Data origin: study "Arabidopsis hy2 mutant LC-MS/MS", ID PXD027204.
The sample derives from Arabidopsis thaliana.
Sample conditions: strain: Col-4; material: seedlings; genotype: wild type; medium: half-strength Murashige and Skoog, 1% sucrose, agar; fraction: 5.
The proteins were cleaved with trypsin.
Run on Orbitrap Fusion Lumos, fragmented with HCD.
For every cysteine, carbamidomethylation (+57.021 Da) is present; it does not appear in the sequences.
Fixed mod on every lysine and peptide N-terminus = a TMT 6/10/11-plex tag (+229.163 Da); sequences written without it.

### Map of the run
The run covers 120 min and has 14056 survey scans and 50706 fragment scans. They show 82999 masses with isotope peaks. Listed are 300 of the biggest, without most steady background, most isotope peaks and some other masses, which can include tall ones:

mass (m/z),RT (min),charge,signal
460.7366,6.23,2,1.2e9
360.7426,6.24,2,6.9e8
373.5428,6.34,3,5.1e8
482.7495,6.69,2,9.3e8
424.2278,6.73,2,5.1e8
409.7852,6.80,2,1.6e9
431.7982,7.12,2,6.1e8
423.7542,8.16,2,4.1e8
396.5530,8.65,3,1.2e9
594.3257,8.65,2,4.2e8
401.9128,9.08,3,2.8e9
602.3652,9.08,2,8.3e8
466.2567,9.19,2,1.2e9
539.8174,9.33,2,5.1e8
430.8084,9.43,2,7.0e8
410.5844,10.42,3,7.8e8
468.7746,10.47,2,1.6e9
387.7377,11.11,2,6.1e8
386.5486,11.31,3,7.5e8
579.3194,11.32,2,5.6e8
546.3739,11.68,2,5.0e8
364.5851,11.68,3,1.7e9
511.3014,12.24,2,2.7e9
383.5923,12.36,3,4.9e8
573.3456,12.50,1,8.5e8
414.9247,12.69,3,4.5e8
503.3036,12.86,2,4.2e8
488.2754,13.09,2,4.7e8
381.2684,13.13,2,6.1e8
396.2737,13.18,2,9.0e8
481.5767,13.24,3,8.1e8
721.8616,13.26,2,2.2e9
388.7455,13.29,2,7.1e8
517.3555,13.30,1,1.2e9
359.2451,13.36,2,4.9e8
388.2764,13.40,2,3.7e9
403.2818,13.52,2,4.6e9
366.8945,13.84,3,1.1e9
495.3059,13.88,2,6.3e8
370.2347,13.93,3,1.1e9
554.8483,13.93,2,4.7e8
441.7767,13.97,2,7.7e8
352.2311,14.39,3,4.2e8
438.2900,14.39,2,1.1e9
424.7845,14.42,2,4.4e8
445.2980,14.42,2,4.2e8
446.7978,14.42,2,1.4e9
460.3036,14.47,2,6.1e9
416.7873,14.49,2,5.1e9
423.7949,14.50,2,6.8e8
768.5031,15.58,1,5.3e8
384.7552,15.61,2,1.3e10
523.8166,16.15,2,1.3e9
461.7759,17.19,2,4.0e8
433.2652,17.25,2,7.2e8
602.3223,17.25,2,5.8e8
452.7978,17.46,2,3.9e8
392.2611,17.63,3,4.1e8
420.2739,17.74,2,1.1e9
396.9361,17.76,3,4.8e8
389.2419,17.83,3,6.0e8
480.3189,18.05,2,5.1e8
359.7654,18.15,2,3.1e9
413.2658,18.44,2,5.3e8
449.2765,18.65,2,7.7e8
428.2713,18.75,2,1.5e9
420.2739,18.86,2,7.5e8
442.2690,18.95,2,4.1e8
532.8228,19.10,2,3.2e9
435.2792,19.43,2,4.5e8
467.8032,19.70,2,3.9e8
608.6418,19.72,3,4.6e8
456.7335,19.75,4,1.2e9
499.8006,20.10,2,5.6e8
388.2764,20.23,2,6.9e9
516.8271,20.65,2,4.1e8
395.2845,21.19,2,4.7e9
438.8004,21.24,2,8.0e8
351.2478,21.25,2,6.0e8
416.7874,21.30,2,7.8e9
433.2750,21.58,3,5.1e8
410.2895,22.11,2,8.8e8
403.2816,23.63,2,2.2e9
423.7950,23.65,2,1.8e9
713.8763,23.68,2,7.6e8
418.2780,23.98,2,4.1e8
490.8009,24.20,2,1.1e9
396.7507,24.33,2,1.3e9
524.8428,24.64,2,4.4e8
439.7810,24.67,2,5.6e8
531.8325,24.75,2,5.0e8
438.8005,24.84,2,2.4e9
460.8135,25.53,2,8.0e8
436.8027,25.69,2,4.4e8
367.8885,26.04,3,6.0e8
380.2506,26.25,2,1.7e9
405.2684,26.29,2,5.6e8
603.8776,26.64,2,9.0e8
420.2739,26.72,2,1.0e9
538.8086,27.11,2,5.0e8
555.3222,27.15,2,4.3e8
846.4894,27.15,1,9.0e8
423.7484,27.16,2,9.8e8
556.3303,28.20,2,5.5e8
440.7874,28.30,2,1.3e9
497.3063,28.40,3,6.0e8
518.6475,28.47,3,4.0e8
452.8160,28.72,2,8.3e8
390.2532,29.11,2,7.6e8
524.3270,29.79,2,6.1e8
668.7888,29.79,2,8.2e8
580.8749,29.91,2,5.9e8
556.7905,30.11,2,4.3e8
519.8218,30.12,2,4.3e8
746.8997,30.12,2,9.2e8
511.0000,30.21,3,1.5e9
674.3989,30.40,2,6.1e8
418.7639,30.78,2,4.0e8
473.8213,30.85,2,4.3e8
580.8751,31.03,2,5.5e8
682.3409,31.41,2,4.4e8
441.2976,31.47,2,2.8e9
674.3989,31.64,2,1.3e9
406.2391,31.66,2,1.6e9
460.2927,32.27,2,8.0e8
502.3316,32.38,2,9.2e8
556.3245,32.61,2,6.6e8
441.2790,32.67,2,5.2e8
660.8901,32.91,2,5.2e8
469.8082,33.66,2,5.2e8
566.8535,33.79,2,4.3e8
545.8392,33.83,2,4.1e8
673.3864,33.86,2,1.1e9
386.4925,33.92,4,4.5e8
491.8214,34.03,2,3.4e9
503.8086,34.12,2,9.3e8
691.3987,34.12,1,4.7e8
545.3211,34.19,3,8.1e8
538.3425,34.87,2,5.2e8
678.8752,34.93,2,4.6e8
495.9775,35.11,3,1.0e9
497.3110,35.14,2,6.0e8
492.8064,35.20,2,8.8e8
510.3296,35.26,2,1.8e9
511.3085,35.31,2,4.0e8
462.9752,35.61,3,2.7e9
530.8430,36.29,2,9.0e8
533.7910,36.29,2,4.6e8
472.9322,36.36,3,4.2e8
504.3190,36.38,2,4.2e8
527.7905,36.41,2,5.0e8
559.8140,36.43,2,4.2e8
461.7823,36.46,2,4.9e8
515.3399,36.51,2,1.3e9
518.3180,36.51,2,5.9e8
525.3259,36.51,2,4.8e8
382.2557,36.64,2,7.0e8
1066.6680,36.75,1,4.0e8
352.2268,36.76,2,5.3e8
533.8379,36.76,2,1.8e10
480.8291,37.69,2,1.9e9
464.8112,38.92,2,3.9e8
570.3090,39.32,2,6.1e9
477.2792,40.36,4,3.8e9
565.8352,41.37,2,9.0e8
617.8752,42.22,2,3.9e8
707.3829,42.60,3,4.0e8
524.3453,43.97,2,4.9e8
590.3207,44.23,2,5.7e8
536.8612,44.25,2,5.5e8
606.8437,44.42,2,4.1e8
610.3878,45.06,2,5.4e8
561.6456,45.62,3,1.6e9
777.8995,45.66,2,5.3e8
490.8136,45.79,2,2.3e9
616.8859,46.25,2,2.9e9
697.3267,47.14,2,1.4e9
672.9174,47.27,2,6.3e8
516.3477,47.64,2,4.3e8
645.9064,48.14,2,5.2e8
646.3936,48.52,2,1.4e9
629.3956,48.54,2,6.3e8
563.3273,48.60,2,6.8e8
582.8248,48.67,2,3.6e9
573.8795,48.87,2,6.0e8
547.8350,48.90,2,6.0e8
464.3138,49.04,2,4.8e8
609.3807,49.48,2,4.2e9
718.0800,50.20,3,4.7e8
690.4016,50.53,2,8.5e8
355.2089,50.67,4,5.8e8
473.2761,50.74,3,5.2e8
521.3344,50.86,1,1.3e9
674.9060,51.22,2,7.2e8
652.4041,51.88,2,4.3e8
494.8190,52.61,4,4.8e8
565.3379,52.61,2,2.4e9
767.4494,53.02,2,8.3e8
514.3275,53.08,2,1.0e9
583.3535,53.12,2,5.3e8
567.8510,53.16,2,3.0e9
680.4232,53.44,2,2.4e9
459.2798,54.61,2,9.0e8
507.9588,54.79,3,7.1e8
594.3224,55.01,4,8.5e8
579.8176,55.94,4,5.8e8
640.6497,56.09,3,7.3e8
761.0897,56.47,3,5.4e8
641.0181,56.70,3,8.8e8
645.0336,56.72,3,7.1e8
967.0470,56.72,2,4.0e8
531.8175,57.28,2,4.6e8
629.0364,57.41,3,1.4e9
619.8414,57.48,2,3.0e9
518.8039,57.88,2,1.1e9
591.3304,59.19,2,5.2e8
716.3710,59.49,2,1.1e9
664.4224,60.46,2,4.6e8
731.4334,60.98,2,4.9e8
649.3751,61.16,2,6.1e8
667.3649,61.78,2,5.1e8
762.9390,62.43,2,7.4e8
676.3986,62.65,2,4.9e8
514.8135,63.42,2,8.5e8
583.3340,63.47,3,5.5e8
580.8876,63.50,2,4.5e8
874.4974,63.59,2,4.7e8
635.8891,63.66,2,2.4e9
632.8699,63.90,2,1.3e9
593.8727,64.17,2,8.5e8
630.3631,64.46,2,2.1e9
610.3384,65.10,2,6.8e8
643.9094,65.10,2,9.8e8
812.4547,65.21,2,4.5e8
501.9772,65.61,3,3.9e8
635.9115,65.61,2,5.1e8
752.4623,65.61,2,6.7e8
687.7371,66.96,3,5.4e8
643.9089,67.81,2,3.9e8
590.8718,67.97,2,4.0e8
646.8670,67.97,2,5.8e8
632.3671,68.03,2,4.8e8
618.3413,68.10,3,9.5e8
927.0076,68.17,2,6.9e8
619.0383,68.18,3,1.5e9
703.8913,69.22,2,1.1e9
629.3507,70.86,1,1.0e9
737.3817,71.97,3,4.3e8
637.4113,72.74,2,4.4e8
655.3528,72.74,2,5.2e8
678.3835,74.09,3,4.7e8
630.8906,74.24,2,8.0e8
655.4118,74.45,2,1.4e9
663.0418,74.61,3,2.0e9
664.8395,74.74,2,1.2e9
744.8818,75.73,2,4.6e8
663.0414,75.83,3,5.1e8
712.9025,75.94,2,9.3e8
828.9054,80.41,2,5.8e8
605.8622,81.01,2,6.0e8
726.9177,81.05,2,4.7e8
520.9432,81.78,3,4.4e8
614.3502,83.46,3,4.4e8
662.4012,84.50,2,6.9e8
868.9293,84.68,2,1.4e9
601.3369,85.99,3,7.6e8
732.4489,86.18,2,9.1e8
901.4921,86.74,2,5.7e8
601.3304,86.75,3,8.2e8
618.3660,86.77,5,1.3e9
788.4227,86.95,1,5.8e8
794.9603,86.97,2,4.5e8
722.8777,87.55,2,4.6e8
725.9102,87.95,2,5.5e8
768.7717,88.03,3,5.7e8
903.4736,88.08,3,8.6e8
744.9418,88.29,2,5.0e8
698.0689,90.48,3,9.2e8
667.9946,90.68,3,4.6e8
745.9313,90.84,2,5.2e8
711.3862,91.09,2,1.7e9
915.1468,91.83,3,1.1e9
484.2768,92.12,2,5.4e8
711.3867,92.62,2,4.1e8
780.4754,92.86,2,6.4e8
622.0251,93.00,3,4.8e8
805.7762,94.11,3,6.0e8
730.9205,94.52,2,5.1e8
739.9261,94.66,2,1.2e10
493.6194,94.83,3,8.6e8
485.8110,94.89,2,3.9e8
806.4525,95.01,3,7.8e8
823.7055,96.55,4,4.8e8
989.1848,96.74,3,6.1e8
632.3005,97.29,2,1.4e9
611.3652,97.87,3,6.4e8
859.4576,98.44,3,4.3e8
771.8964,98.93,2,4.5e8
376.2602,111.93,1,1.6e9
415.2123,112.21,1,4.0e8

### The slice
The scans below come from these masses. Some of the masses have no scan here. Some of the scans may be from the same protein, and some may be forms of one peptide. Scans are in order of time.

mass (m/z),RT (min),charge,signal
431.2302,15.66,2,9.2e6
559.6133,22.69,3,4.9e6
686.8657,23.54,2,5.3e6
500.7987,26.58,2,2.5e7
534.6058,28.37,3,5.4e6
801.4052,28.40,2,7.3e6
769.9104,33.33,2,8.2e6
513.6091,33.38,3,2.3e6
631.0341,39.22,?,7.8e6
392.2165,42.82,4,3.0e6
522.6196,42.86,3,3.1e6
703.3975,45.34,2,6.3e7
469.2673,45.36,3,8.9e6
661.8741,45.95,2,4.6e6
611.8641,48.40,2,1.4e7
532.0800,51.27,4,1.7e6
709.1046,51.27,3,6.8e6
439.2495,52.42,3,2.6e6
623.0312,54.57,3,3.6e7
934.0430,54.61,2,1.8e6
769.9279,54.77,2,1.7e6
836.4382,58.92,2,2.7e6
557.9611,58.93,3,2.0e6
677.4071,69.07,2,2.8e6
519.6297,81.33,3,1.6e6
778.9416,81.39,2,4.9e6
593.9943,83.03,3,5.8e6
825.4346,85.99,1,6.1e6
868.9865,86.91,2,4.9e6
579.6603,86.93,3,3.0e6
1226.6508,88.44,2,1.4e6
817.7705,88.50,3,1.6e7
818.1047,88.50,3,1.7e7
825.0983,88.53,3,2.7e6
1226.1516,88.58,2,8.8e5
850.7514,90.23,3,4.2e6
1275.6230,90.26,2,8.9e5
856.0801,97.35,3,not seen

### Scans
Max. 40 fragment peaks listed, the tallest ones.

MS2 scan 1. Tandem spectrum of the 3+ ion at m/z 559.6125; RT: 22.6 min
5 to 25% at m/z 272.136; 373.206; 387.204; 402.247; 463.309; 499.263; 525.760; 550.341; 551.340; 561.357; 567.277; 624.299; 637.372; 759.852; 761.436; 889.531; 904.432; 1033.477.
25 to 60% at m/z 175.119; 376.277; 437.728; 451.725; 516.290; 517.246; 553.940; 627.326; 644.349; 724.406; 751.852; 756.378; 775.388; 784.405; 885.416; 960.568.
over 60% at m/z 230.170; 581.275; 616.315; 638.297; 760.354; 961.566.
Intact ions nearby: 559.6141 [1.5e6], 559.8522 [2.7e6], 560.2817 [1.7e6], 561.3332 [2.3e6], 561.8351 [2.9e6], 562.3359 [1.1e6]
Assignment: EREEEMQNLNR
Assignment confidence: 0.99
Ion assignments: 175.119 y1 | 402.247 y3 | 516.290 y4 | 775.388 y6 | 904.432 y7 | 387.204 b4^2+ | 451.725 b5^2+ | 1033.477 b6 | 517.246 b6^2+ | 581.275 b7^2+ | 638.297 b8^2+ | 272.136 y2-NH3 | 499.263 y4-NH3 | 627.326 b3-NH3 | 756.378 b4-NH3 | 885.416 b5-NH3 | 553.940 p-NH3^3+ | 230.170 intact tag
Likely interfering peptide: AAEDPAPASSSSK (3+, m/z 559.30): 376.277 y1 | 463.309 y2 | 550.341 y3 | 616.315 b4 | 637.372 y4 | 724.406 y5 | 784.405 b6

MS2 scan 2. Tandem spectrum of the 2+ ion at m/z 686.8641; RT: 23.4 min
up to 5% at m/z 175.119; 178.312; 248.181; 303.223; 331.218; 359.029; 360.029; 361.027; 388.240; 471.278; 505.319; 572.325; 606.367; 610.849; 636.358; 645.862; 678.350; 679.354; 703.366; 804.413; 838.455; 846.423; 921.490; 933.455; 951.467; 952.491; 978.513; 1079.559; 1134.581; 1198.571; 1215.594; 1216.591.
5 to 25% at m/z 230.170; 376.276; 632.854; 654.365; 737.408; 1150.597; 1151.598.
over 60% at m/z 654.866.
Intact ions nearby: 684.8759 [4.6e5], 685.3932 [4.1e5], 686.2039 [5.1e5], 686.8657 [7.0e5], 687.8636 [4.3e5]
Assignment: TGM[Oxidation]TMTEK
Assignment confidence: 0.90
Ion assignments: 376.276 y1 | 505.319 y2 | 606.367 y3 | 737.408 y4 | 838.455 y5 | 331.218 b1 | 388.240 b2 | 921.490 y6-CH4SO | 978.513 y7-CH4SO | 471.278 b3-CH4SO | 572.325 b4-CH4SO | 703.366 b5-CH4SO | 804.413 b6-CH4SO | 933.455 b7-CH4SO | 303.223 a1 | 654.866 p-CH4SO^2+ | 678.350 p-NH3^2+ | 230.170 intact tag

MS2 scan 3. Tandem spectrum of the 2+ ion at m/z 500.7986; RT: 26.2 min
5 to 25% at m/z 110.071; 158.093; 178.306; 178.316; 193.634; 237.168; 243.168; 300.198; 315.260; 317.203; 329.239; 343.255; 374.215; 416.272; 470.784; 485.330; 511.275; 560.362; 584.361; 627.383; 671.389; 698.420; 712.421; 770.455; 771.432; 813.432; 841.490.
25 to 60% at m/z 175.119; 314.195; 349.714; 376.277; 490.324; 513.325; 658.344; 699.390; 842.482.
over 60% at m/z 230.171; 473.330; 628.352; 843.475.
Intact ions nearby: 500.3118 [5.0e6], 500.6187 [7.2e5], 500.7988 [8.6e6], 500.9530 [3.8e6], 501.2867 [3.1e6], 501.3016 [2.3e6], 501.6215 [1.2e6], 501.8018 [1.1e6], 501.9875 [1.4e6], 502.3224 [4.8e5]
Assignment: LFHAAGR
Assignment confidence: 0.99
Ion assignments: 175.119 y1 | 374.215 y4 | 511.275 y5 | 658.344 y6 | 343.255 b1 | 490.324 b2 | 627.383 b3 | 698.420 b4 | 349.714 b4^2+ | 158.093 y1-NH3 | 315.260 a1 | 110.071 imm H | 230.171 intact tag

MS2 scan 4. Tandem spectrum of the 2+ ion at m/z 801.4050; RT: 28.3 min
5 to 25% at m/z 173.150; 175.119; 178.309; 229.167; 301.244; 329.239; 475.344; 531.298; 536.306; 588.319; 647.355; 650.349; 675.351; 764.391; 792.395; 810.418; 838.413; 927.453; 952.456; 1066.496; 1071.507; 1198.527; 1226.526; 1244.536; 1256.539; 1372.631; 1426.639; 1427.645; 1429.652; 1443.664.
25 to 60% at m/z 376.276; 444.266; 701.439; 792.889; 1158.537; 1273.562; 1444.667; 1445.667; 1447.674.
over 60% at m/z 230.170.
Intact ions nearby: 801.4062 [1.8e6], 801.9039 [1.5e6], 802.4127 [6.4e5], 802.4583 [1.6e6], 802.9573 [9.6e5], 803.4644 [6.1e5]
Assignment: VDSGSYNNCK
Assignment confidence: 0.99
Ion assignments: 376.276 y1 | 536.306 y2 | 650.349 y3 | 764.391 y4 | 927.453 y5 | 1071.507 y7 | 1158.537 y8 | 1273.562 y9 | 329.239 b1 | 444.266 b2 | 531.298 b3 | 588.319 b4 | 675.351 b5 | 838.413 b6 | 952.456 b7 | 1066.496 b8 | 1226.526 b9 | 1256.539 y9-NH3 | 301.244 a1 | 647.355 a5 | 810.418 a6 | 1198.527 a9 | 792.395 p-H2O^2+ | 792.889 p-NH3^2+ | 230.170 intact tag

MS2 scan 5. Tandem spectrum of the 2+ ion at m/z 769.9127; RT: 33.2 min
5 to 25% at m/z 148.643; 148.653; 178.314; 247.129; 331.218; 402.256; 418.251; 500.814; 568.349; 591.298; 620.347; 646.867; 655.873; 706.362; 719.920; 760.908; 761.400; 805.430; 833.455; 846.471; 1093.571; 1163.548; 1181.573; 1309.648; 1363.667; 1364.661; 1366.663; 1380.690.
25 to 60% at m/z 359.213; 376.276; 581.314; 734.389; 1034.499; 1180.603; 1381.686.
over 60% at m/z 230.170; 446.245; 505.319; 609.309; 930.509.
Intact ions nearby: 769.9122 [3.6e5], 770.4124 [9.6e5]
Assignment: ESYPVNDEK
Assignment confidence: 0.99
Ion assignments: 376.276 y1 | 505.319 y2 | 620.347 y3 | 734.389 y4 | 833.455 y5 | 930.509 y6 | 1093.571 y7 | 1180.603 y8 | 359.213 b1 | 446.245 b2 | 609.309 b3 | 706.362 b4 | 805.430 b5 | 1034.499 b7 | 1163.548 b8 | 591.298 b3-H2O | 331.218 a1 | 418.251 a2 | 581.314 a3 | 760.908 p-H2O^2+ | 761.400 p-NH3^2+ | 230.170 intact tag

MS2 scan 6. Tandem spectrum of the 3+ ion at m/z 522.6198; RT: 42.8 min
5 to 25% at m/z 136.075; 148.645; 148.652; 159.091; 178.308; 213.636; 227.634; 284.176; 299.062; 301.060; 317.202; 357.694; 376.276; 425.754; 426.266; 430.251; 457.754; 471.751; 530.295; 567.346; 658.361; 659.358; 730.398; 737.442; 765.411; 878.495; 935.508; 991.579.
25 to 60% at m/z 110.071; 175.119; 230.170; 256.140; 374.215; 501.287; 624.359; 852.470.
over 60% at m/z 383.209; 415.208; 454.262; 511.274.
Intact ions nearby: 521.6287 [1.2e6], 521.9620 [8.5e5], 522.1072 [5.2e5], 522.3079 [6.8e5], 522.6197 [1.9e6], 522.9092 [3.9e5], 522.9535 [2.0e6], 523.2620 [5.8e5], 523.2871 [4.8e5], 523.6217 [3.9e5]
Assignment: SHLM[Oxidation]DLLHAQR
Assignment confidence: 0.99
Ion assignments: 175.119 y1 | 374.215 y3 | 511.274 y4 | 256.140 y4^2+ | 624.359 y5 | 737.442 y6 | 852.470 y7 | 317.202 b1 | 454.262 b2 | 227.634 b2^2+ | 567.346 b3 | 284.176 b3^2+ | 357.694 b4^2+ | 415.208 b5^2+ | 471.751 b6^2+ | 935.508 y8-CH4SO | 765.411 b5-CH4SO | 878.495 b6-CH4SO | 991.579 b7-CH4SO | 426.266 a2 | 501.287 p-CH4SO^3+ | 110.071 imm H | 230.170 intact tag

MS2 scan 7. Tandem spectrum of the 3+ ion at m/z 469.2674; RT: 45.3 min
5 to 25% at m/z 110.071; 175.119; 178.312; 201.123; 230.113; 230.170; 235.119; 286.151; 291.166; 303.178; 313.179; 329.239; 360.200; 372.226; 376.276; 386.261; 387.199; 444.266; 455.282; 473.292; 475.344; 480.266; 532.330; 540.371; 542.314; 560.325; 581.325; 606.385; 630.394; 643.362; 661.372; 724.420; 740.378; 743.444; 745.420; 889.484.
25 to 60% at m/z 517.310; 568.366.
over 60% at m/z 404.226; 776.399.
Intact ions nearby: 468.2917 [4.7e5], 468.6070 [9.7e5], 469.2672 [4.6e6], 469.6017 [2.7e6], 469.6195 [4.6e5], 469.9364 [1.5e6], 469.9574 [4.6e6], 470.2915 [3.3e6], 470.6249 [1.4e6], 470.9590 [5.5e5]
Assignment: VGSSTDLITQR
Assignment confidence: 0.99
Ion assignments: 175.119 y1 | 303.178 y2 | 404.226 y3 | 517.310 y4 | 630.394 y5 | 745.420 y6 | 329.239 b1 | 386.261 b2 | 473.292 b3 | 560.325 b4 | 661.372 b5 | 776.399 b6 | 889.484 b7 | 286.151 y2-NH3 | 387.199 y3-NH3 | 455.282 b3-H2O | 542.314 b4-H2O | 643.362 b5-H2O | 532.330 a4 | 230.113 internal-TQ | 230.170 intact tag

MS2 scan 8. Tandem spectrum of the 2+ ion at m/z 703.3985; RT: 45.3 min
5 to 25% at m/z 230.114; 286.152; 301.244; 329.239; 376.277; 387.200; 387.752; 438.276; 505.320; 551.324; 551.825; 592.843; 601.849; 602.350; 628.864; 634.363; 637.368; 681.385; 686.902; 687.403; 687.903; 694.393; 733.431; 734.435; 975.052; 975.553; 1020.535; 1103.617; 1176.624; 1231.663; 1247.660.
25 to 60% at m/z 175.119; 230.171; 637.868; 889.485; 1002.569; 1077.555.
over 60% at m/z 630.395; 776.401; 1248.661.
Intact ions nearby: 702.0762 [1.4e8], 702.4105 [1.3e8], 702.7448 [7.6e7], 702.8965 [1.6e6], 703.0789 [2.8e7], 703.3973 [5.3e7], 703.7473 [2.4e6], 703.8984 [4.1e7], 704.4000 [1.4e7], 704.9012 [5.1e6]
Same neutral mass as scan 7, at another charge and at about the same time. The peaks in common include scan 7's b1, b6, b7, y1 and y5.
Assignment: VGSSTDLITQR
Assignment confidence: 0.99
Ion assignments: 175.119 y1 | 630.395 y5 | 1020.535 y9 | 1077.555 y10 | 329.239 b1 | 776.401 b6 | 889.485 b7 | 1002.569 b8 | 1103.617 b9 | 286.152 y2-NH3 | 387.200 y3-NH3 | 301.244 a1 | 694.393 p-H2O^2+ | 230.114 internal-TQ | 230.171 intact tag

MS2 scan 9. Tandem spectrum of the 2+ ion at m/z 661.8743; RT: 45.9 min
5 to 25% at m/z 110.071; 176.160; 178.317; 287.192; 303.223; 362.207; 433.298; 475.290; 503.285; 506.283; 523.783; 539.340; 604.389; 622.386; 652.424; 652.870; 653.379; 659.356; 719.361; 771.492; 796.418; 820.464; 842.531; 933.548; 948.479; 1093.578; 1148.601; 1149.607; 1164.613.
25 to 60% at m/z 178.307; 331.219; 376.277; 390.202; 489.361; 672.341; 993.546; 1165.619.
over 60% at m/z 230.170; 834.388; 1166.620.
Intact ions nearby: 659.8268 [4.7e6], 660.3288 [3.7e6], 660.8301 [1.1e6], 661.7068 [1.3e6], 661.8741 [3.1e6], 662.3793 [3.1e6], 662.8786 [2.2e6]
Assignment: CISEDIK
Assignment confidence: 0.99
Ion assignments: 376.277 y1 | 489.361 y2 | 604.389 y3 | 820.464 y5 | 933.548 y6 | 390.202 b1 | 503.285 b2 | 719.361 b4 | 834.388 b5 | 362.207 a1 | 475.290 a2 | 652.870 p-H2O^2+ | 230.170 intact tag

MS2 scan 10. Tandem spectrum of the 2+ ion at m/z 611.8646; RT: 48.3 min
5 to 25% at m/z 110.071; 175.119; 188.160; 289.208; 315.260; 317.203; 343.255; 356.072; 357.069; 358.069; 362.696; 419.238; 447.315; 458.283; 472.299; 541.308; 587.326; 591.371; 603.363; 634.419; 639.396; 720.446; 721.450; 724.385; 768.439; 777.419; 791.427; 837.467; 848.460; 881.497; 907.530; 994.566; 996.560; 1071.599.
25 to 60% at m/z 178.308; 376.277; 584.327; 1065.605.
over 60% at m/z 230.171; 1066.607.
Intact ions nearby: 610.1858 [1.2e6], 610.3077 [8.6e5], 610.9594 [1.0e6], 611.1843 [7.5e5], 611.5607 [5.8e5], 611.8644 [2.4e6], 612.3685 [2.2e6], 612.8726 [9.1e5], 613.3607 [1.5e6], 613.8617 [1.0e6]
Assignment: SWSSVAK
Assignment confidence: 0.90
Ion assignments: 376.277 y1 | 447.315 y2 | 720.446 y5 | 317.203 b1 | 289.208 a1 | 230.171 intact tag

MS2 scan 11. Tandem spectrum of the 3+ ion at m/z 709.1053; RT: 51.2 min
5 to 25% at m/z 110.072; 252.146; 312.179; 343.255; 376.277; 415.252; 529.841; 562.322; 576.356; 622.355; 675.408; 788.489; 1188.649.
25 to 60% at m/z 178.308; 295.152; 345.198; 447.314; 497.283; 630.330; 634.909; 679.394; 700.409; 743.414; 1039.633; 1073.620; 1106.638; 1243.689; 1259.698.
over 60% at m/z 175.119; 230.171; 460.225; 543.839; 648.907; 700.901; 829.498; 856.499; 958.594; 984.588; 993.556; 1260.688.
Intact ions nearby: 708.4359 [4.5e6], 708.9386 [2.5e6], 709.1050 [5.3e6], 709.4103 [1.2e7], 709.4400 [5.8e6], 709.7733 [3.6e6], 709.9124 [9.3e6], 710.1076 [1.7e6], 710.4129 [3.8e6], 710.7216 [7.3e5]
Assignment: NAGTVGKPLPGVEAK
Assignment confidence: 0.90
Ion assignments: 376.277 y1 | 447.314 y2 | 576.356 y3 | 829.498 y6 | 1039.633 y8 | 415.252 b2 | 543.839 b7^2+ | 648.907 b9^2+ | 230.171 intact tag

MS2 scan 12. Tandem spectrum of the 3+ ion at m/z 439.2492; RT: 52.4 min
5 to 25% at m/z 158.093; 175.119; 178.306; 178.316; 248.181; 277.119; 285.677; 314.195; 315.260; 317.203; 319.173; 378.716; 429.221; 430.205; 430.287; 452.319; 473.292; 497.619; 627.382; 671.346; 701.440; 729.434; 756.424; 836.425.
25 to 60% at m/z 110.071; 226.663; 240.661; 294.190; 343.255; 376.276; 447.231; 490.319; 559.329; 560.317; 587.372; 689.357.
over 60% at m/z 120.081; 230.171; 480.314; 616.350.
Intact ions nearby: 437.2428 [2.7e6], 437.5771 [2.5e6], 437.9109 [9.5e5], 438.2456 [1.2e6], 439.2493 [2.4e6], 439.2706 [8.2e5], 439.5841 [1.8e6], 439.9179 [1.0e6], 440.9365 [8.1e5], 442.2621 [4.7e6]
Assignment: LHFELQSGR
Assignment confidence: 0.99
Ion assignments: 175.119 y1 | 319.173 y3 | 447.231 y4 | 560.317 y5 | 689.357 y6 | 836.425 y7 | 343.255 b1 | 480.314 b2 | 240.661 b2^2+ | 627.382 b3 | 314.195 b3^2+ | 756.424 b4 | 378.716 b4^2+ | 158.093 y1-NH3 | 429.221 y4-H2O | 430.205 y4-NH3 | 671.346 y6-H2O | 315.260 a1 | 452.319 a2 | 277.119 internal-FE | 110.071 imm H | 120.081 imm F | 230.171 intact tag

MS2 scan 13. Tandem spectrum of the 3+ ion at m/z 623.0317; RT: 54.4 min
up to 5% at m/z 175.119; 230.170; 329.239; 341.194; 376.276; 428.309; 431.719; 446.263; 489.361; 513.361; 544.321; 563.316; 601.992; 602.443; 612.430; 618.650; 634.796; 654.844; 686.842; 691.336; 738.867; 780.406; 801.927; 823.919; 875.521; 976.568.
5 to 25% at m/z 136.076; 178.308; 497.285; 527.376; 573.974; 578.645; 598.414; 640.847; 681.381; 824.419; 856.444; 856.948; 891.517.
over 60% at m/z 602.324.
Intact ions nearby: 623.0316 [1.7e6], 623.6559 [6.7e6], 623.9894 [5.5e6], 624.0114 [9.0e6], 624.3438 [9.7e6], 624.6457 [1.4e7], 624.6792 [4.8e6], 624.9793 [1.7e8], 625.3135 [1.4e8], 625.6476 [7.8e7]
Assignment: VVVAYGGTPIHQQLR
Assignment confidence: 0.99
Ion assignments: 175.119 y1 | 544.321 y4 | 681.381 y5 | 341.194 y5^2+ | 891.517 y7 | 446.263 y7^2+ | 329.239 b1 | 428.309 b2 | 527.376 b3 | 598.414 b4 | 875.521 b7 | 976.568 b8 | 136.076 imm Y | 230.170 intact tag

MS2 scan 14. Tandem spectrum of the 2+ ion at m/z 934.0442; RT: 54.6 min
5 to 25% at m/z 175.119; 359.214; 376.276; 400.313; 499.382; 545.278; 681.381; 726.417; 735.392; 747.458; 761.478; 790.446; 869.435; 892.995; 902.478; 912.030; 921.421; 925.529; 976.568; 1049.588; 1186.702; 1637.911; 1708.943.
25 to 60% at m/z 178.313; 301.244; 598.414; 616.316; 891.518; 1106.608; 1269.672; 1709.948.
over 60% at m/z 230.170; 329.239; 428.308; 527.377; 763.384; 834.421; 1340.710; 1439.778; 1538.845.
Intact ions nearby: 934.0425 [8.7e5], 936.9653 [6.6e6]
The same neutral mass as scan 13, at another charge and at about the same time. Shared peaks include that scan's b1, b2, b3, b4, b8, y1, y5 and y7.
Assignment: VVVAYGGTPIHQQLR
Assignment confidence: 0.99
Ion assignments: 175.119 y1 | 681.381 y5 | 891.518 y7 | 1049.588 y9 | 1106.608 y10 | 1269.672 y11 | 1340.710 y12 | 1439.778 y13 | 1538.845 y14 | 329.239 b1 | 428.308 b2 | 527.377 b3 | 598.414 b4 | 761.478 b5 | 976.568 b8 | 1186.702 b10 | 726.417 b12^2+ | 790.446 b13^2+ | 301.244 a1 | 400.313 a2 | 499.382 a3 | 925.529 p-NH3^2+ | 230.170 intact tag

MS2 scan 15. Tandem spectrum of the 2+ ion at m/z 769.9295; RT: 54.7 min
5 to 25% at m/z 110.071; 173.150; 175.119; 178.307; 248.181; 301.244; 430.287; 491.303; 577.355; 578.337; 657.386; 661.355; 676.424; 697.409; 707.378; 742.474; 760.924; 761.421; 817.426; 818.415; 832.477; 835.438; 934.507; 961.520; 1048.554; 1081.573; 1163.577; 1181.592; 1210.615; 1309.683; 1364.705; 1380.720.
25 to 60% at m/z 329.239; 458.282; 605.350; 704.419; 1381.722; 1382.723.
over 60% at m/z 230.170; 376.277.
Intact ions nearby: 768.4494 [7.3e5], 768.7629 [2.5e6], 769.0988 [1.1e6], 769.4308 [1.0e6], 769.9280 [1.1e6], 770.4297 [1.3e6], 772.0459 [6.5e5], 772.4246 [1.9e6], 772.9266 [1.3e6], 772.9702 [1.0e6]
Assignment: VEFVQESDK
Assignment confidence: 0.99
Ion assignments: 376.277 y1 | 491.303 y2 | 578.337 y3 | 707.378 y4 | 835.438 y5 | 934.507 y6 | 1081.573 y7 | 1210.615 y8 | 329.239 b1 | 458.282 b2 | 605.350 b3 | 704.419 b4 | 832.477 b5 | 961.520 b6 | 1048.554 b7 | 1163.577 b8 | 817.426 y5-H2O | 818.415 y5-NH3 | 301.244 a1 | 430.287 a2 | 577.355 a3 | 676.424 a4 | 760.924 p-H2O^2+ | 761.421 p-NH3^2+ | 230.170 intact tag

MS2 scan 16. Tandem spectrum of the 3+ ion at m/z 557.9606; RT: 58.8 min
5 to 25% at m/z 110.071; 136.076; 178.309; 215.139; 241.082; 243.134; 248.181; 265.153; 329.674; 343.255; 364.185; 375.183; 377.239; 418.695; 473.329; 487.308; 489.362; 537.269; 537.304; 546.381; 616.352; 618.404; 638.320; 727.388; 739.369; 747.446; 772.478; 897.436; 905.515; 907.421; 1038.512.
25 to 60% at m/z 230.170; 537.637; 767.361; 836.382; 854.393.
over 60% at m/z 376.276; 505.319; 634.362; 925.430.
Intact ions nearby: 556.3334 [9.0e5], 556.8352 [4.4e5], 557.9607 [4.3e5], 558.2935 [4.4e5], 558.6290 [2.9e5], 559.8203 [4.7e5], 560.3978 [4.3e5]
Assignment: FCTESAIEEK
Assignment confidence: 0.99
Ion assignments: 376.276 y1 | 505.319 y2 | 634.362 y3 | 747.446 y4 | 905.515 y6 | 377.239 b1 | 537.269 b2 | 638.320 b3 | 767.361 b4 | 854.393 b5 | 925.430 b6 | 1038.512 b7 | 487.308 y2-H2O | 616.352 y3-H2O | 836.382 b5-H2O | 907.421 b6-H2O | 739.369 a4 | 897.436 a6 | 215.139 internal-IE-CO | 243.134 internal-IE | 230.170 intact tag

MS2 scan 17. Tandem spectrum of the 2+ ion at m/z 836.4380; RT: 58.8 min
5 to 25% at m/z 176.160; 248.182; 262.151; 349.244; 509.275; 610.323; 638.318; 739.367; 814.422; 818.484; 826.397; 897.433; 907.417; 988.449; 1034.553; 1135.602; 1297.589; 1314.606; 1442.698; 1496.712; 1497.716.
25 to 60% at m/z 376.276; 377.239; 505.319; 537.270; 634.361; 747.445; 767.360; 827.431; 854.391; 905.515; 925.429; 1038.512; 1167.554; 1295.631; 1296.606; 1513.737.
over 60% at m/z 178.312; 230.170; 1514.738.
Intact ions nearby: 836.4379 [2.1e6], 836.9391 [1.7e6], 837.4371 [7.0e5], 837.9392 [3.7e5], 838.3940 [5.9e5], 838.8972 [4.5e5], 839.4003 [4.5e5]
The same neutral mass as scan 16, at another charge and at about the same time. The peaks in common include that scan's b5, b6, b7, y1, y2, y3, y4 and y6.
Assignment: FCTESAIEEK
Assignment confidence: 0.99
Ion assignments: 376.276 y1 | 505.319 y2 | 634.361 y3 | 747.445 y4 | 818.484 y5 | 905.515 y6 | 1034.553 y7 | 1135.602 y8 | 1295.631 y9 | 377.239 b1 | 537.270 b2 | 638.318 b3 | 767.360 b4 | 854.391 b5 | 925.429 b6 | 1038.512 b7 | 1167.554 b8 | 1296.606 b9 | 907.417 b6-H2O | 349.244 a1 | 509.275 a2 | 610.323 a3 | 739.367 a4 | 826.397 a5 | 897.433 a6 | 827.431 p-H2O^2+ | 230.170 intact tag

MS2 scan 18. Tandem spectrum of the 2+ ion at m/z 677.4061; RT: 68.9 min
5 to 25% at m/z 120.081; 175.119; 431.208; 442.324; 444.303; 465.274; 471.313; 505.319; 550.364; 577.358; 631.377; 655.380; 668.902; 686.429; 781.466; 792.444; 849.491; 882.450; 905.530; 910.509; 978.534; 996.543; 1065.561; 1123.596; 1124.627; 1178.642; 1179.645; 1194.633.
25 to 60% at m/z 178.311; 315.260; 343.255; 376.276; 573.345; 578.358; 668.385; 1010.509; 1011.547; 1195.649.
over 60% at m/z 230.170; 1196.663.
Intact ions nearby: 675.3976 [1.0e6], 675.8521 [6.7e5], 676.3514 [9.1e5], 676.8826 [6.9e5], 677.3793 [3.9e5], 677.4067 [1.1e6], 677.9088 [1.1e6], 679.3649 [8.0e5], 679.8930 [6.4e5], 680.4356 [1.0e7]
Assignment: LTELYEK
Assignment confidence: 0.99
Ion assignments: 376.276 y1 | 505.319 y2 | 668.385 y3 | 781.466 y4 | 910.509 y5 | 343.255 b1 | 444.303 b2 | 573.345 b3 | 686.429 b4 | 849.491 b5 | 978.534 b6 | 315.260 a1 | 230.170 intact tag

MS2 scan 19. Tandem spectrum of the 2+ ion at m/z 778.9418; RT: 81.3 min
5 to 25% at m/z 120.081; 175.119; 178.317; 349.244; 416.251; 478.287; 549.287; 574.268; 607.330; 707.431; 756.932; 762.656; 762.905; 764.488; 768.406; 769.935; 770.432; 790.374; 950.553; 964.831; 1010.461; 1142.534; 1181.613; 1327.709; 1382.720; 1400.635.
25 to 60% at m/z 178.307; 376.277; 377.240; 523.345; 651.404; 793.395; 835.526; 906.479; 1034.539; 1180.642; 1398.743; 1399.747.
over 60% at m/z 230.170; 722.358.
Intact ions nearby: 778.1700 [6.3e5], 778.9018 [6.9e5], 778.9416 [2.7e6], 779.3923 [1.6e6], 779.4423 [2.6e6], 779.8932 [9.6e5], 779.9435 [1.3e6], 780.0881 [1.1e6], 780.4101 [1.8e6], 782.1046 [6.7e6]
Assignment: FTEDAIQFK
Assignment confidence: 0.99
Ion assignments: 376.277 y1 | 523.345 y2 | 651.404 y3 | 764.488 y4 | 835.526 y5 | 950.553 y6 | 1180.642 y8 | 377.240 b1 | 478.287 b2 | 607.330 b3 | 722.358 b4 | 793.395 b5 | 906.479 b6 | 1034.539 b7 | 1181.613 b8 | 349.244 a1 | 769.935 p-H2O^2+ | 770.432 p-NH3^2+ | 120.081 imm F | 230.170 intact tag
Likely interfering peptide: WMNEYGPIYR (2+, m/z 779.39): 175.119 y1 | 768.406 y6 | 790.374 b4 | 1010.461 b6 | 1142.534 y9

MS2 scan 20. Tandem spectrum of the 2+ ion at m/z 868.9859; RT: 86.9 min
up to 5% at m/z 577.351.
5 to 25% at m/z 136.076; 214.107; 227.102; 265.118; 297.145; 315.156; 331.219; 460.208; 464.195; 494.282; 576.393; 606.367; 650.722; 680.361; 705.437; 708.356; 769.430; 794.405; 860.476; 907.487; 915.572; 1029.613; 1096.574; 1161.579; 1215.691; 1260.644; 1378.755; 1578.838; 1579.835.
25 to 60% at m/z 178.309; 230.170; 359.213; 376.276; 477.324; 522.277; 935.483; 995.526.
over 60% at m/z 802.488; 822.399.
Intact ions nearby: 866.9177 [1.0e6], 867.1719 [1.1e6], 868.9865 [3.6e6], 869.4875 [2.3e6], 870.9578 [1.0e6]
Assignment: EYWNLPEVTK
Assignment confidence: 0.99
Ion assignments: 376.276 y1 | 477.324 y2 | 576.393 y3 | 705.437 y4 | 802.488 y5 | 915.572 y6 | 1029.613 y7 | 1215.691 y8 | 1378.755 y9 | 359.213 b1 | 522.277 b2 | 708.356 b3 | 822.399 b4 | 935.483 b5 | 1161.579 b7 | 1260.644 b8 | 331.219 a1 | 494.282 a2 | 680.361 a3 | 794.405 a4 | 907.487 a5 | 860.476 p-NH3^2+ | 227.102 internal-PE | 464.195 internal-YWN | 136.076 imm Y | 230.170 intact tag

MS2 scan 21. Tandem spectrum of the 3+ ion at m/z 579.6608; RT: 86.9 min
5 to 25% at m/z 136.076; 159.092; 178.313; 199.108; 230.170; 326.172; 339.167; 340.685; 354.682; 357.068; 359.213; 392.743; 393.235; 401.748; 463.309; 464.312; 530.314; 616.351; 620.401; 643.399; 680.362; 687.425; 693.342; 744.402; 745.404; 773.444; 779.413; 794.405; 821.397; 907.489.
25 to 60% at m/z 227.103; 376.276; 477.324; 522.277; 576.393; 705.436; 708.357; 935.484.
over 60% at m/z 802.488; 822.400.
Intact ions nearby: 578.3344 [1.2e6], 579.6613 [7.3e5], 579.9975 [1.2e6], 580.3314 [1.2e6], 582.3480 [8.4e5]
Same neutral mass as scan 20, in a different charge state and at about the same time. Recurring here: scan 20's b3, b4, b5, y1, y2, y3, y4 and y5.
Assignment: EYWNLPEVTK
Assignment confidence: 0.99
Ion assignments: 376.276 y1 | 477.324 y2 | 576.393 y3 | 705.436 y4 | 802.488 y5 | 401.748 y5^2+ | 359.213 b1 | 522.277 b2 | 708.357 b3 | 822.400 b4 | 935.484 b5 | 687.425 y4-H2O | 392.743 y5-H2O^2+ | 393.235 y5-NH3^2+ | 680.362 a3 | 794.405 a4 | 907.489 a5 | 199.108 internal-PE-CO | 227.103 internal-PE | 326.172 internal-PEV | 136.076 imm Y | 159.092 imm W | 230.170 intact tag

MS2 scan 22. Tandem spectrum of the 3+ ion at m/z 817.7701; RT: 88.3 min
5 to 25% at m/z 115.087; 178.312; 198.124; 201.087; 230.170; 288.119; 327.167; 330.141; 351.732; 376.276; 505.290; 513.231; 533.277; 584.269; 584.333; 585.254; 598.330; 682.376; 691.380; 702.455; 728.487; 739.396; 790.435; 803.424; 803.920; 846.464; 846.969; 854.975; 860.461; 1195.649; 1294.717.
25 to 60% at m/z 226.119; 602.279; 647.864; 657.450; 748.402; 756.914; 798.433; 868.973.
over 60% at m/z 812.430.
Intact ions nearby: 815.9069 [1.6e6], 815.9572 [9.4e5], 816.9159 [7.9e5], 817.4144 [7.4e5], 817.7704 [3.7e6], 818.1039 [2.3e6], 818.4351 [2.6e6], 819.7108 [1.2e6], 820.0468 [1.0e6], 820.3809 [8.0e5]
Assignment: KDYGSWVSNQLIPQTGEA
Assignment confidence: 0.99
Ion assignments: 602.279 y6 | 702.455 b2 | 351.732 b2^2+ | 505.290 b5^2+ | 1195.649 b6 | 598.330 b6^2+ | 1294.717 b7 | 647.864 b7^2+ | 691.380 b8^2+ | 748.402 b9^2+ | 812.430 b10^2+ | 868.973 b11^2+ | 201.087 y2-H2O | 584.269 y6-H2O | 585.254 y6-NH3 | 682.376 b8-H2O^2+ | 739.396 b9-H2O^2+ | 803.424 b10-H2O^2+ | 803.920 b10-NH3^2+ | 860.461 b11-NH3^2+ | 198.124 internal-PQ-CO | 226.119 internal-PQ | 288.119 internal-TGE | 327.167 internal-PQT | 330.141 internal-SNQ | 513.231 internal-PQTGE | 230.170 intact tag

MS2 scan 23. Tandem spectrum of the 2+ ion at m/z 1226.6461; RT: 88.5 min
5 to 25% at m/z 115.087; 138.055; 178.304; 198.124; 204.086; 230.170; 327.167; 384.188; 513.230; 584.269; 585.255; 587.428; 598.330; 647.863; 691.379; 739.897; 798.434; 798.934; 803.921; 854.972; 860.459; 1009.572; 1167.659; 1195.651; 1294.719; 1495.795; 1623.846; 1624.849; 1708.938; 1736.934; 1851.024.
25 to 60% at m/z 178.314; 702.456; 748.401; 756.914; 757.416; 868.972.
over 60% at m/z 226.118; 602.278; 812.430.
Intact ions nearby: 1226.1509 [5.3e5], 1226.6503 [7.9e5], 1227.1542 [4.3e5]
Assignment: KDYGSWVSNQLIPQTGEA at M+1
Assignment confidence: 0.90
Ion assignments: 602.278 y6 | 587.428 b1 | 702.456 b2 | 1009.572 b5 | 1195.651 b6 | 1294.719 b7 | 1495.795 b9 | 748.401 b9^2+ | 1623.846 b10 | 812.430 b10^2+ | 1736.934 b11 | 868.972 b11^2+ | 584.269 y6-H2O | 585.255 y6-NH3 | 803.921 b10-NH3^2+ | 860.459 b11-NH3^2+ | 1167.659 a6 | 1708.938 a11 | 198.124 internal-PQ-CO | 226.118 internal-PQ | 327.167 internal-PQT | 384.188 internal-PQTG | 513.230 internal-PQTGE | 230.170 intact tag | 1624.849 b10 iso1

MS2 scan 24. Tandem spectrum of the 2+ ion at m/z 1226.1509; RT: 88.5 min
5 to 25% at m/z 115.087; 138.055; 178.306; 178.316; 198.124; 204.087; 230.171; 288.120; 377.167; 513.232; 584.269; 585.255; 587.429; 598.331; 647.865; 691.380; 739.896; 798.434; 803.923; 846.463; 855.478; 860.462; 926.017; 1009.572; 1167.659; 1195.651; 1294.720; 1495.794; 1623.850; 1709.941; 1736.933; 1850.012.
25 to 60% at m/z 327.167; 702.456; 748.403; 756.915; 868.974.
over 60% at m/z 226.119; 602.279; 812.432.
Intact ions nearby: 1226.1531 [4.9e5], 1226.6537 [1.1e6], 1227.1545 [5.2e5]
The same neutral mass as scan 22, at another charge and at about the same time. Shared peaks include scan 22's b2, b6, b7, b9^2+, b10^2+, b11^2+ and y6.
Assignment: KDYGSWVSNQLIPQTGEA
Assignment confidence: 0.99
Ion assignments: 377.167 y4 | 602.279 y6 | 587.429 b1 | 702.456 b2 | 1009.572 b5 | 1195.651 b6 | 1294.720 b7 | 1495.794 b9 | 748.403 b9^2+ | 1623.850 b10 | 812.432 b10^2+ | 1736.933 b11 | 868.974 b11^2+ | 1850.012 b12 | 584.269 y6-H2O | 585.255 y6-NH3 | 803.923 b10-NH3^2+ | 860.462 b11-NH3^2+ | 1167.659 a6 | 198.124 internal-PQ-CO | 226.119 internal-PQ | 288.120 internal-TGE | 327.167 internal-PQT | 513.232 internal-PQTGE | 230.171 intact tag

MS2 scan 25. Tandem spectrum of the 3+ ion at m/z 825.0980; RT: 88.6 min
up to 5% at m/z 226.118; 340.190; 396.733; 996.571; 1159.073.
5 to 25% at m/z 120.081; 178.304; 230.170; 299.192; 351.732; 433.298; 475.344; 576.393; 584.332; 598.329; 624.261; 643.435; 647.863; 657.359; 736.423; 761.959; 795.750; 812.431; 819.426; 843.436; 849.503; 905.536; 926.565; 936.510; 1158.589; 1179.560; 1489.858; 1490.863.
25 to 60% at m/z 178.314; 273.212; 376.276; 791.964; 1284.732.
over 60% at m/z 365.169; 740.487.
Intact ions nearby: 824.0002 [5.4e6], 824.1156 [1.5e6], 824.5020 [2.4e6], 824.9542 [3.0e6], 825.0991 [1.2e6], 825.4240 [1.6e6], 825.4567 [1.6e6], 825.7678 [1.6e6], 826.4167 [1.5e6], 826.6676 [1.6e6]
Assignment: KDYGSWVSNQLIPQTGEA + a sodium ion in place of a proton (+21.982 Da) (site open)
Assignment confidence: 0.40
Ion assignments: 624.261 y6 | 1179.560 y11 | 351.732 b2^2+ | 598.329 b6^2+ | 647.863 b7^2+ | 812.431 b10^2+ | 819.426 p-NH3^3+ | 230.170 intact tag

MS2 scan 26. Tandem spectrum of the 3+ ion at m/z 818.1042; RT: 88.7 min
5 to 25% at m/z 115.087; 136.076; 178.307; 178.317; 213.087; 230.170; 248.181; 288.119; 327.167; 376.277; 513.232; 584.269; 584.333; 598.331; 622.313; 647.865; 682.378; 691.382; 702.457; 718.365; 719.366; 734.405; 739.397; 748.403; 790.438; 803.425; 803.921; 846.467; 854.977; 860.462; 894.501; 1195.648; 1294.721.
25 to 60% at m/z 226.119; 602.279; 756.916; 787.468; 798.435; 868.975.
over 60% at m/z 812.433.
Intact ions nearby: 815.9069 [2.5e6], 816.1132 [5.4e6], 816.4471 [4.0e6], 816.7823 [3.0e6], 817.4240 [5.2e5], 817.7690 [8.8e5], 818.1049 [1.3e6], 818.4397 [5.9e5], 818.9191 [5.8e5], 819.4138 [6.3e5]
Assignment: KDYGSWVSNQLIPQTGEA at M+1
Assignment confidence: 0.90
Ion assignments: 602.279 y6 | 702.457 b2 | 1195.648 b6 | 598.331 b6^2+ | 1294.721 b7 | 647.865 b7^2+ | 691.382 b8^2+ | 748.403 b9^2+ | 812.433 b10^2+ | 868.975 b11^2+ | 584.269 y6-H2O | 682.378 b8-H2O^2+ | 739.397 b9-H2O^2+ | 803.425 b10-H2O^2+ | 803.921 b10-NH3^2+ | 860.462 b11-NH3^2+ | 226.119 internal-PQ | 288.119 internal-TGE | 327.167 internal-PQT | 513.232 internal-PQTGE | 136.076 imm Y | 230.170 intact tag

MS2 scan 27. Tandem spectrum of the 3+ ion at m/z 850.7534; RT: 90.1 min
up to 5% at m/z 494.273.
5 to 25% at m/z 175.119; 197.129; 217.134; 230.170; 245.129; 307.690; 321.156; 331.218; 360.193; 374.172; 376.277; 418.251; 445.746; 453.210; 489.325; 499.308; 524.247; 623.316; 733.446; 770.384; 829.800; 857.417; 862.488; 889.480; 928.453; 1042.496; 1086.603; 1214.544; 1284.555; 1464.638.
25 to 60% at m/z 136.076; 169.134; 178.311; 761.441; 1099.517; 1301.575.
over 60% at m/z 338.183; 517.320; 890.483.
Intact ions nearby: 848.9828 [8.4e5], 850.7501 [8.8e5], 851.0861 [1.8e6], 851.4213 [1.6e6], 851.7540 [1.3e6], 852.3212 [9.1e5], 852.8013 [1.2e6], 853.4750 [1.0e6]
Assignment: TSVPFEPVYSDGNASFVADYR
Assignment confidence: 0.99
Ion assignments: 175.119 y1 | 338.183 y2 | 453.210 y3 | 524.247 y4 | 623.316 y5 | 770.384 y6 | 857.417 y7 | 928.453 y8 | 1042.496 y9 | 1099.517 y10 | 1214.544 y11 | 1301.575 y12 | 1464.638 y13 | 331.218 b1 | 418.251 b2 | 517.320 b3 | 761.441 b5 | 890.483 b6 | 1086.603 b8 | 321.156 y2-NH3 | 1284.555 y12-NH3 | 499.308 b3-H2O | 489.325 a3 | 733.446 a5 | 862.488 a6 | 169.134 internal-VP-CO | 197.129 internal-VP | 217.134 internal-PF-CO | 245.129 internal-PF | 360.193 internal-PVY | 374.172 internal-PFE | 136.076 imm Y | 230.170 intact tag

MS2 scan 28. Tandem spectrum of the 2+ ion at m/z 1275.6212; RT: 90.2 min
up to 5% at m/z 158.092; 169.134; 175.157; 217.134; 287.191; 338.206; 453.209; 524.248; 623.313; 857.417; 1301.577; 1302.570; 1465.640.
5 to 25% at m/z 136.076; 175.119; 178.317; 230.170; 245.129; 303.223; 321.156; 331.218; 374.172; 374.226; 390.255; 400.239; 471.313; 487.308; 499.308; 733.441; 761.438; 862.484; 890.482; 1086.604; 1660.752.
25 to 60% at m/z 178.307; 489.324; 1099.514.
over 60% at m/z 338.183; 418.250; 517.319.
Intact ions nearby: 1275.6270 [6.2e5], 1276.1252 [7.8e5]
The same neutral mass as scan 27, in a different charge state and at about the same time. The peaks in common include scan 27's y1, y2, y3, y4, y5, y7, y10 and y12.
Assignment: TSVPFEPVYSDGNASFVADYR
Assignment confidence: 0.99
Ion assignments: 175.119 y1 | 338.183 y2 | 453.209 y3 | 524.248 y4 | 623.313 y5 | 857.417 y7 | 1099.514 y10 | 1301.577 y12 | 1660.752 y15 | 331.218 b1 | 418.250 b2 | 517.319 b3 | 761.438 b5 | 890.482 b6 | 1086.604 b8 | 158.092 y1-NH3 | 321.156 y2-NH3 | 400.239 b2-H2O | 499.308 b3-H2O | 303.223 a1 | 390.255 a2 | 489.324 a3 | 733.441 a5 | 862.484 a6 | 217.134 internal-PF-CO | 245.129 internal-PF | 374.172 internal-PFE | 136.076 imm Y | 230.170 intact tag | 1302.570 y12 iso1

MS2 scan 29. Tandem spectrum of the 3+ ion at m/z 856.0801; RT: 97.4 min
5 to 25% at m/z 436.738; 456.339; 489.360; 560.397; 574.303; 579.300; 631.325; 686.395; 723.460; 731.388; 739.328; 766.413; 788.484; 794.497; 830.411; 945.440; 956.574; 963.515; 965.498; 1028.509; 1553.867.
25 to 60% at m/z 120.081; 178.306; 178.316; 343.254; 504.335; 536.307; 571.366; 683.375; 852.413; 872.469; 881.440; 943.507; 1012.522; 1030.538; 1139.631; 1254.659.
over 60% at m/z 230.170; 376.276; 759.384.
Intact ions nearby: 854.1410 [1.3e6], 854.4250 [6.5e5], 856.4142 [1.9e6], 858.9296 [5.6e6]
Assignment: SQEGQLASLEDSFDM[Oxidation]FCK
Assignment confidence: 0.99
Ion assignments: 376.276 y1 | 536.307 y2 | 683.375 y3 | 830.411 y4 | 945.440 y5 | 574.303 b3 | 631.325 b4 | 759.384 b5 | 872.469 b6 | 943.507 b7 | 1030.538 b8 | 766.413 y4-CH4SO | 881.440 y5-CH4SO | 1028.509 y6-CH4SO | 1012.522 b8-H2O | 1254.659 b10-H2O | 731.388 a5 | 120.081 imm F | 230.170 intact tag

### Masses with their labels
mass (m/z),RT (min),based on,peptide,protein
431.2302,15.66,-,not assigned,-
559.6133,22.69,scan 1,EREEEMQNLNR,At1g26690
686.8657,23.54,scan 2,TGM[Oxidation]TMTEK,IIL1
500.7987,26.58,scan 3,LFHAAGR,IIL1
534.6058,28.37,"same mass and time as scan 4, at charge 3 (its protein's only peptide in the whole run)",VDSGSYNNCK,ARPN (rests on one peptide)
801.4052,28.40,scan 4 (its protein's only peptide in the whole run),VDSGSYNNCK,ARPN (rests on one peptide)
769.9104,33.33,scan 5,ESYPVNDEK,AAE13
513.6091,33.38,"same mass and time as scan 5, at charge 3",ESYPVNDEK,AAE13
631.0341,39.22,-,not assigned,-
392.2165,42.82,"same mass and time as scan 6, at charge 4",SHLM[Oxidation]DLLHAQR,RH11 (or a close relative)
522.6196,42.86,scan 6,SHLM[Oxidation]DLLHAQR,RH11 (or a close relative)
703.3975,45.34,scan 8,VGSSTDLITQR,RH11
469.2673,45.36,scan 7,VGSSTDLITQR,RH11
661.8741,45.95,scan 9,CISEDIK,At1g26690
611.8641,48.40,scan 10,SWSSVAK,At1g26690
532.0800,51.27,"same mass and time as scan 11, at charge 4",NAGTVGKPLPGVEAK,AAE13
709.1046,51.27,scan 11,NAGTVGKPLPGVEAK,AAE13
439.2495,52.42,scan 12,LHFELQSGR,At1g26690
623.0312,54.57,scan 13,VVVAYGGTPIHQQLR,RH11
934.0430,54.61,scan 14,VVVAYGGTPIHQQLR,RH11
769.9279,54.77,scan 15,VEFVQESDK,RH11
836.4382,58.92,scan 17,FCTESAIEEK,CHR11
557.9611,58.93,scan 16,FCTESAIEEK,CHR11
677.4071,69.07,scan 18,LTELYEK,CHR11 (or a close relative)
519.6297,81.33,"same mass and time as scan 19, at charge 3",FTEDAIQFK,CHR11 (or a close relative)
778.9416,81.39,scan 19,FTEDAIQFK,CHR11 (or a close relative)
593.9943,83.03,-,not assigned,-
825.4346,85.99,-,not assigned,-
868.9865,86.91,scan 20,EYWNLPEVTK,AAE13
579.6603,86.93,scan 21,EYWNLPEVTK,AAE13
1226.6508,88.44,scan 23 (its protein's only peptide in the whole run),KDYGSWVSNQLIPQTGEA at M+1,COX2 (rests on one peptide)
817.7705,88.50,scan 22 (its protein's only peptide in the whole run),KDYGSWVSNQLIPQTGEA,COX2 (rests on one peptide)
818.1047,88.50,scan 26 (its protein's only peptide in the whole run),KDYGSWVSNQLIPQTGEA at M+1,COX2 (rests on one peptide)
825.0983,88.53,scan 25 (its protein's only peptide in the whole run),"KDYGSWVSNQLIPQTGEA plus a sodium ion in place of a proton (+21.982 Da), site not determined (only a guess)","COX2, if the peptide is right (rests on one peptide)"
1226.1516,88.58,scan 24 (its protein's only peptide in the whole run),KDYGSWVSNQLIPQTGEA,COX2 (rests on one peptide)
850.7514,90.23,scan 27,TSVPFEPVYSDGNASFVADYR,IIL1
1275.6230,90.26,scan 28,TSVPFEPVYSDGNASFVADYR,IIL1
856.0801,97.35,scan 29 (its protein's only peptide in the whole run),SQEGQLASLEDSFDM[Oxidation]FCK,SOT16 (rests on one peptide)

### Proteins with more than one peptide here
- Scans 1, 9, 10 and 12: 4 peptides of Transmembrane emp24 domain-containing protein p24delta9 (At1g26690, Q9LQY3). These scans cover residues 25-33, 36-42, 130-136 and 166-176 of its 214 residues.
- Scans 2, 3, 27 and 28: 3 peptides of 3-isopropylmalate dehydratase large subunit, chloroplastic (IIL1, Q94AR8). These scans cover residues 65-72, 318-338 and 390-396 of its 509 residues.
- Scans 5, 11, 20 and 21: 3 peptides of Malonate--CoA ligase (AAE13, Q8H151). These scans cover residues 321-329, 417-431 and 455-464 of its 608 residues.
- Scans 6, 7, 8, 13, 14 and 15: 4 peptides of DEAD-box ATP-dependent RNA helicase 11 (RH11, Q8LA13). These scans cover residues 260-274, 371-390 and 392-402 of its 612 residues. 1 of the peptides could also come from a close relative.
- Scans 16, 17, 18 and 19: 3 peptides of ISWI chromatin-remodeling complex ATPase CHR11 (CHR11, Q8RWY3). These scans cover residues 614-623, 700-708 and 790-796 of its 1056 residues. 2 of the peptides could also come from a close relative.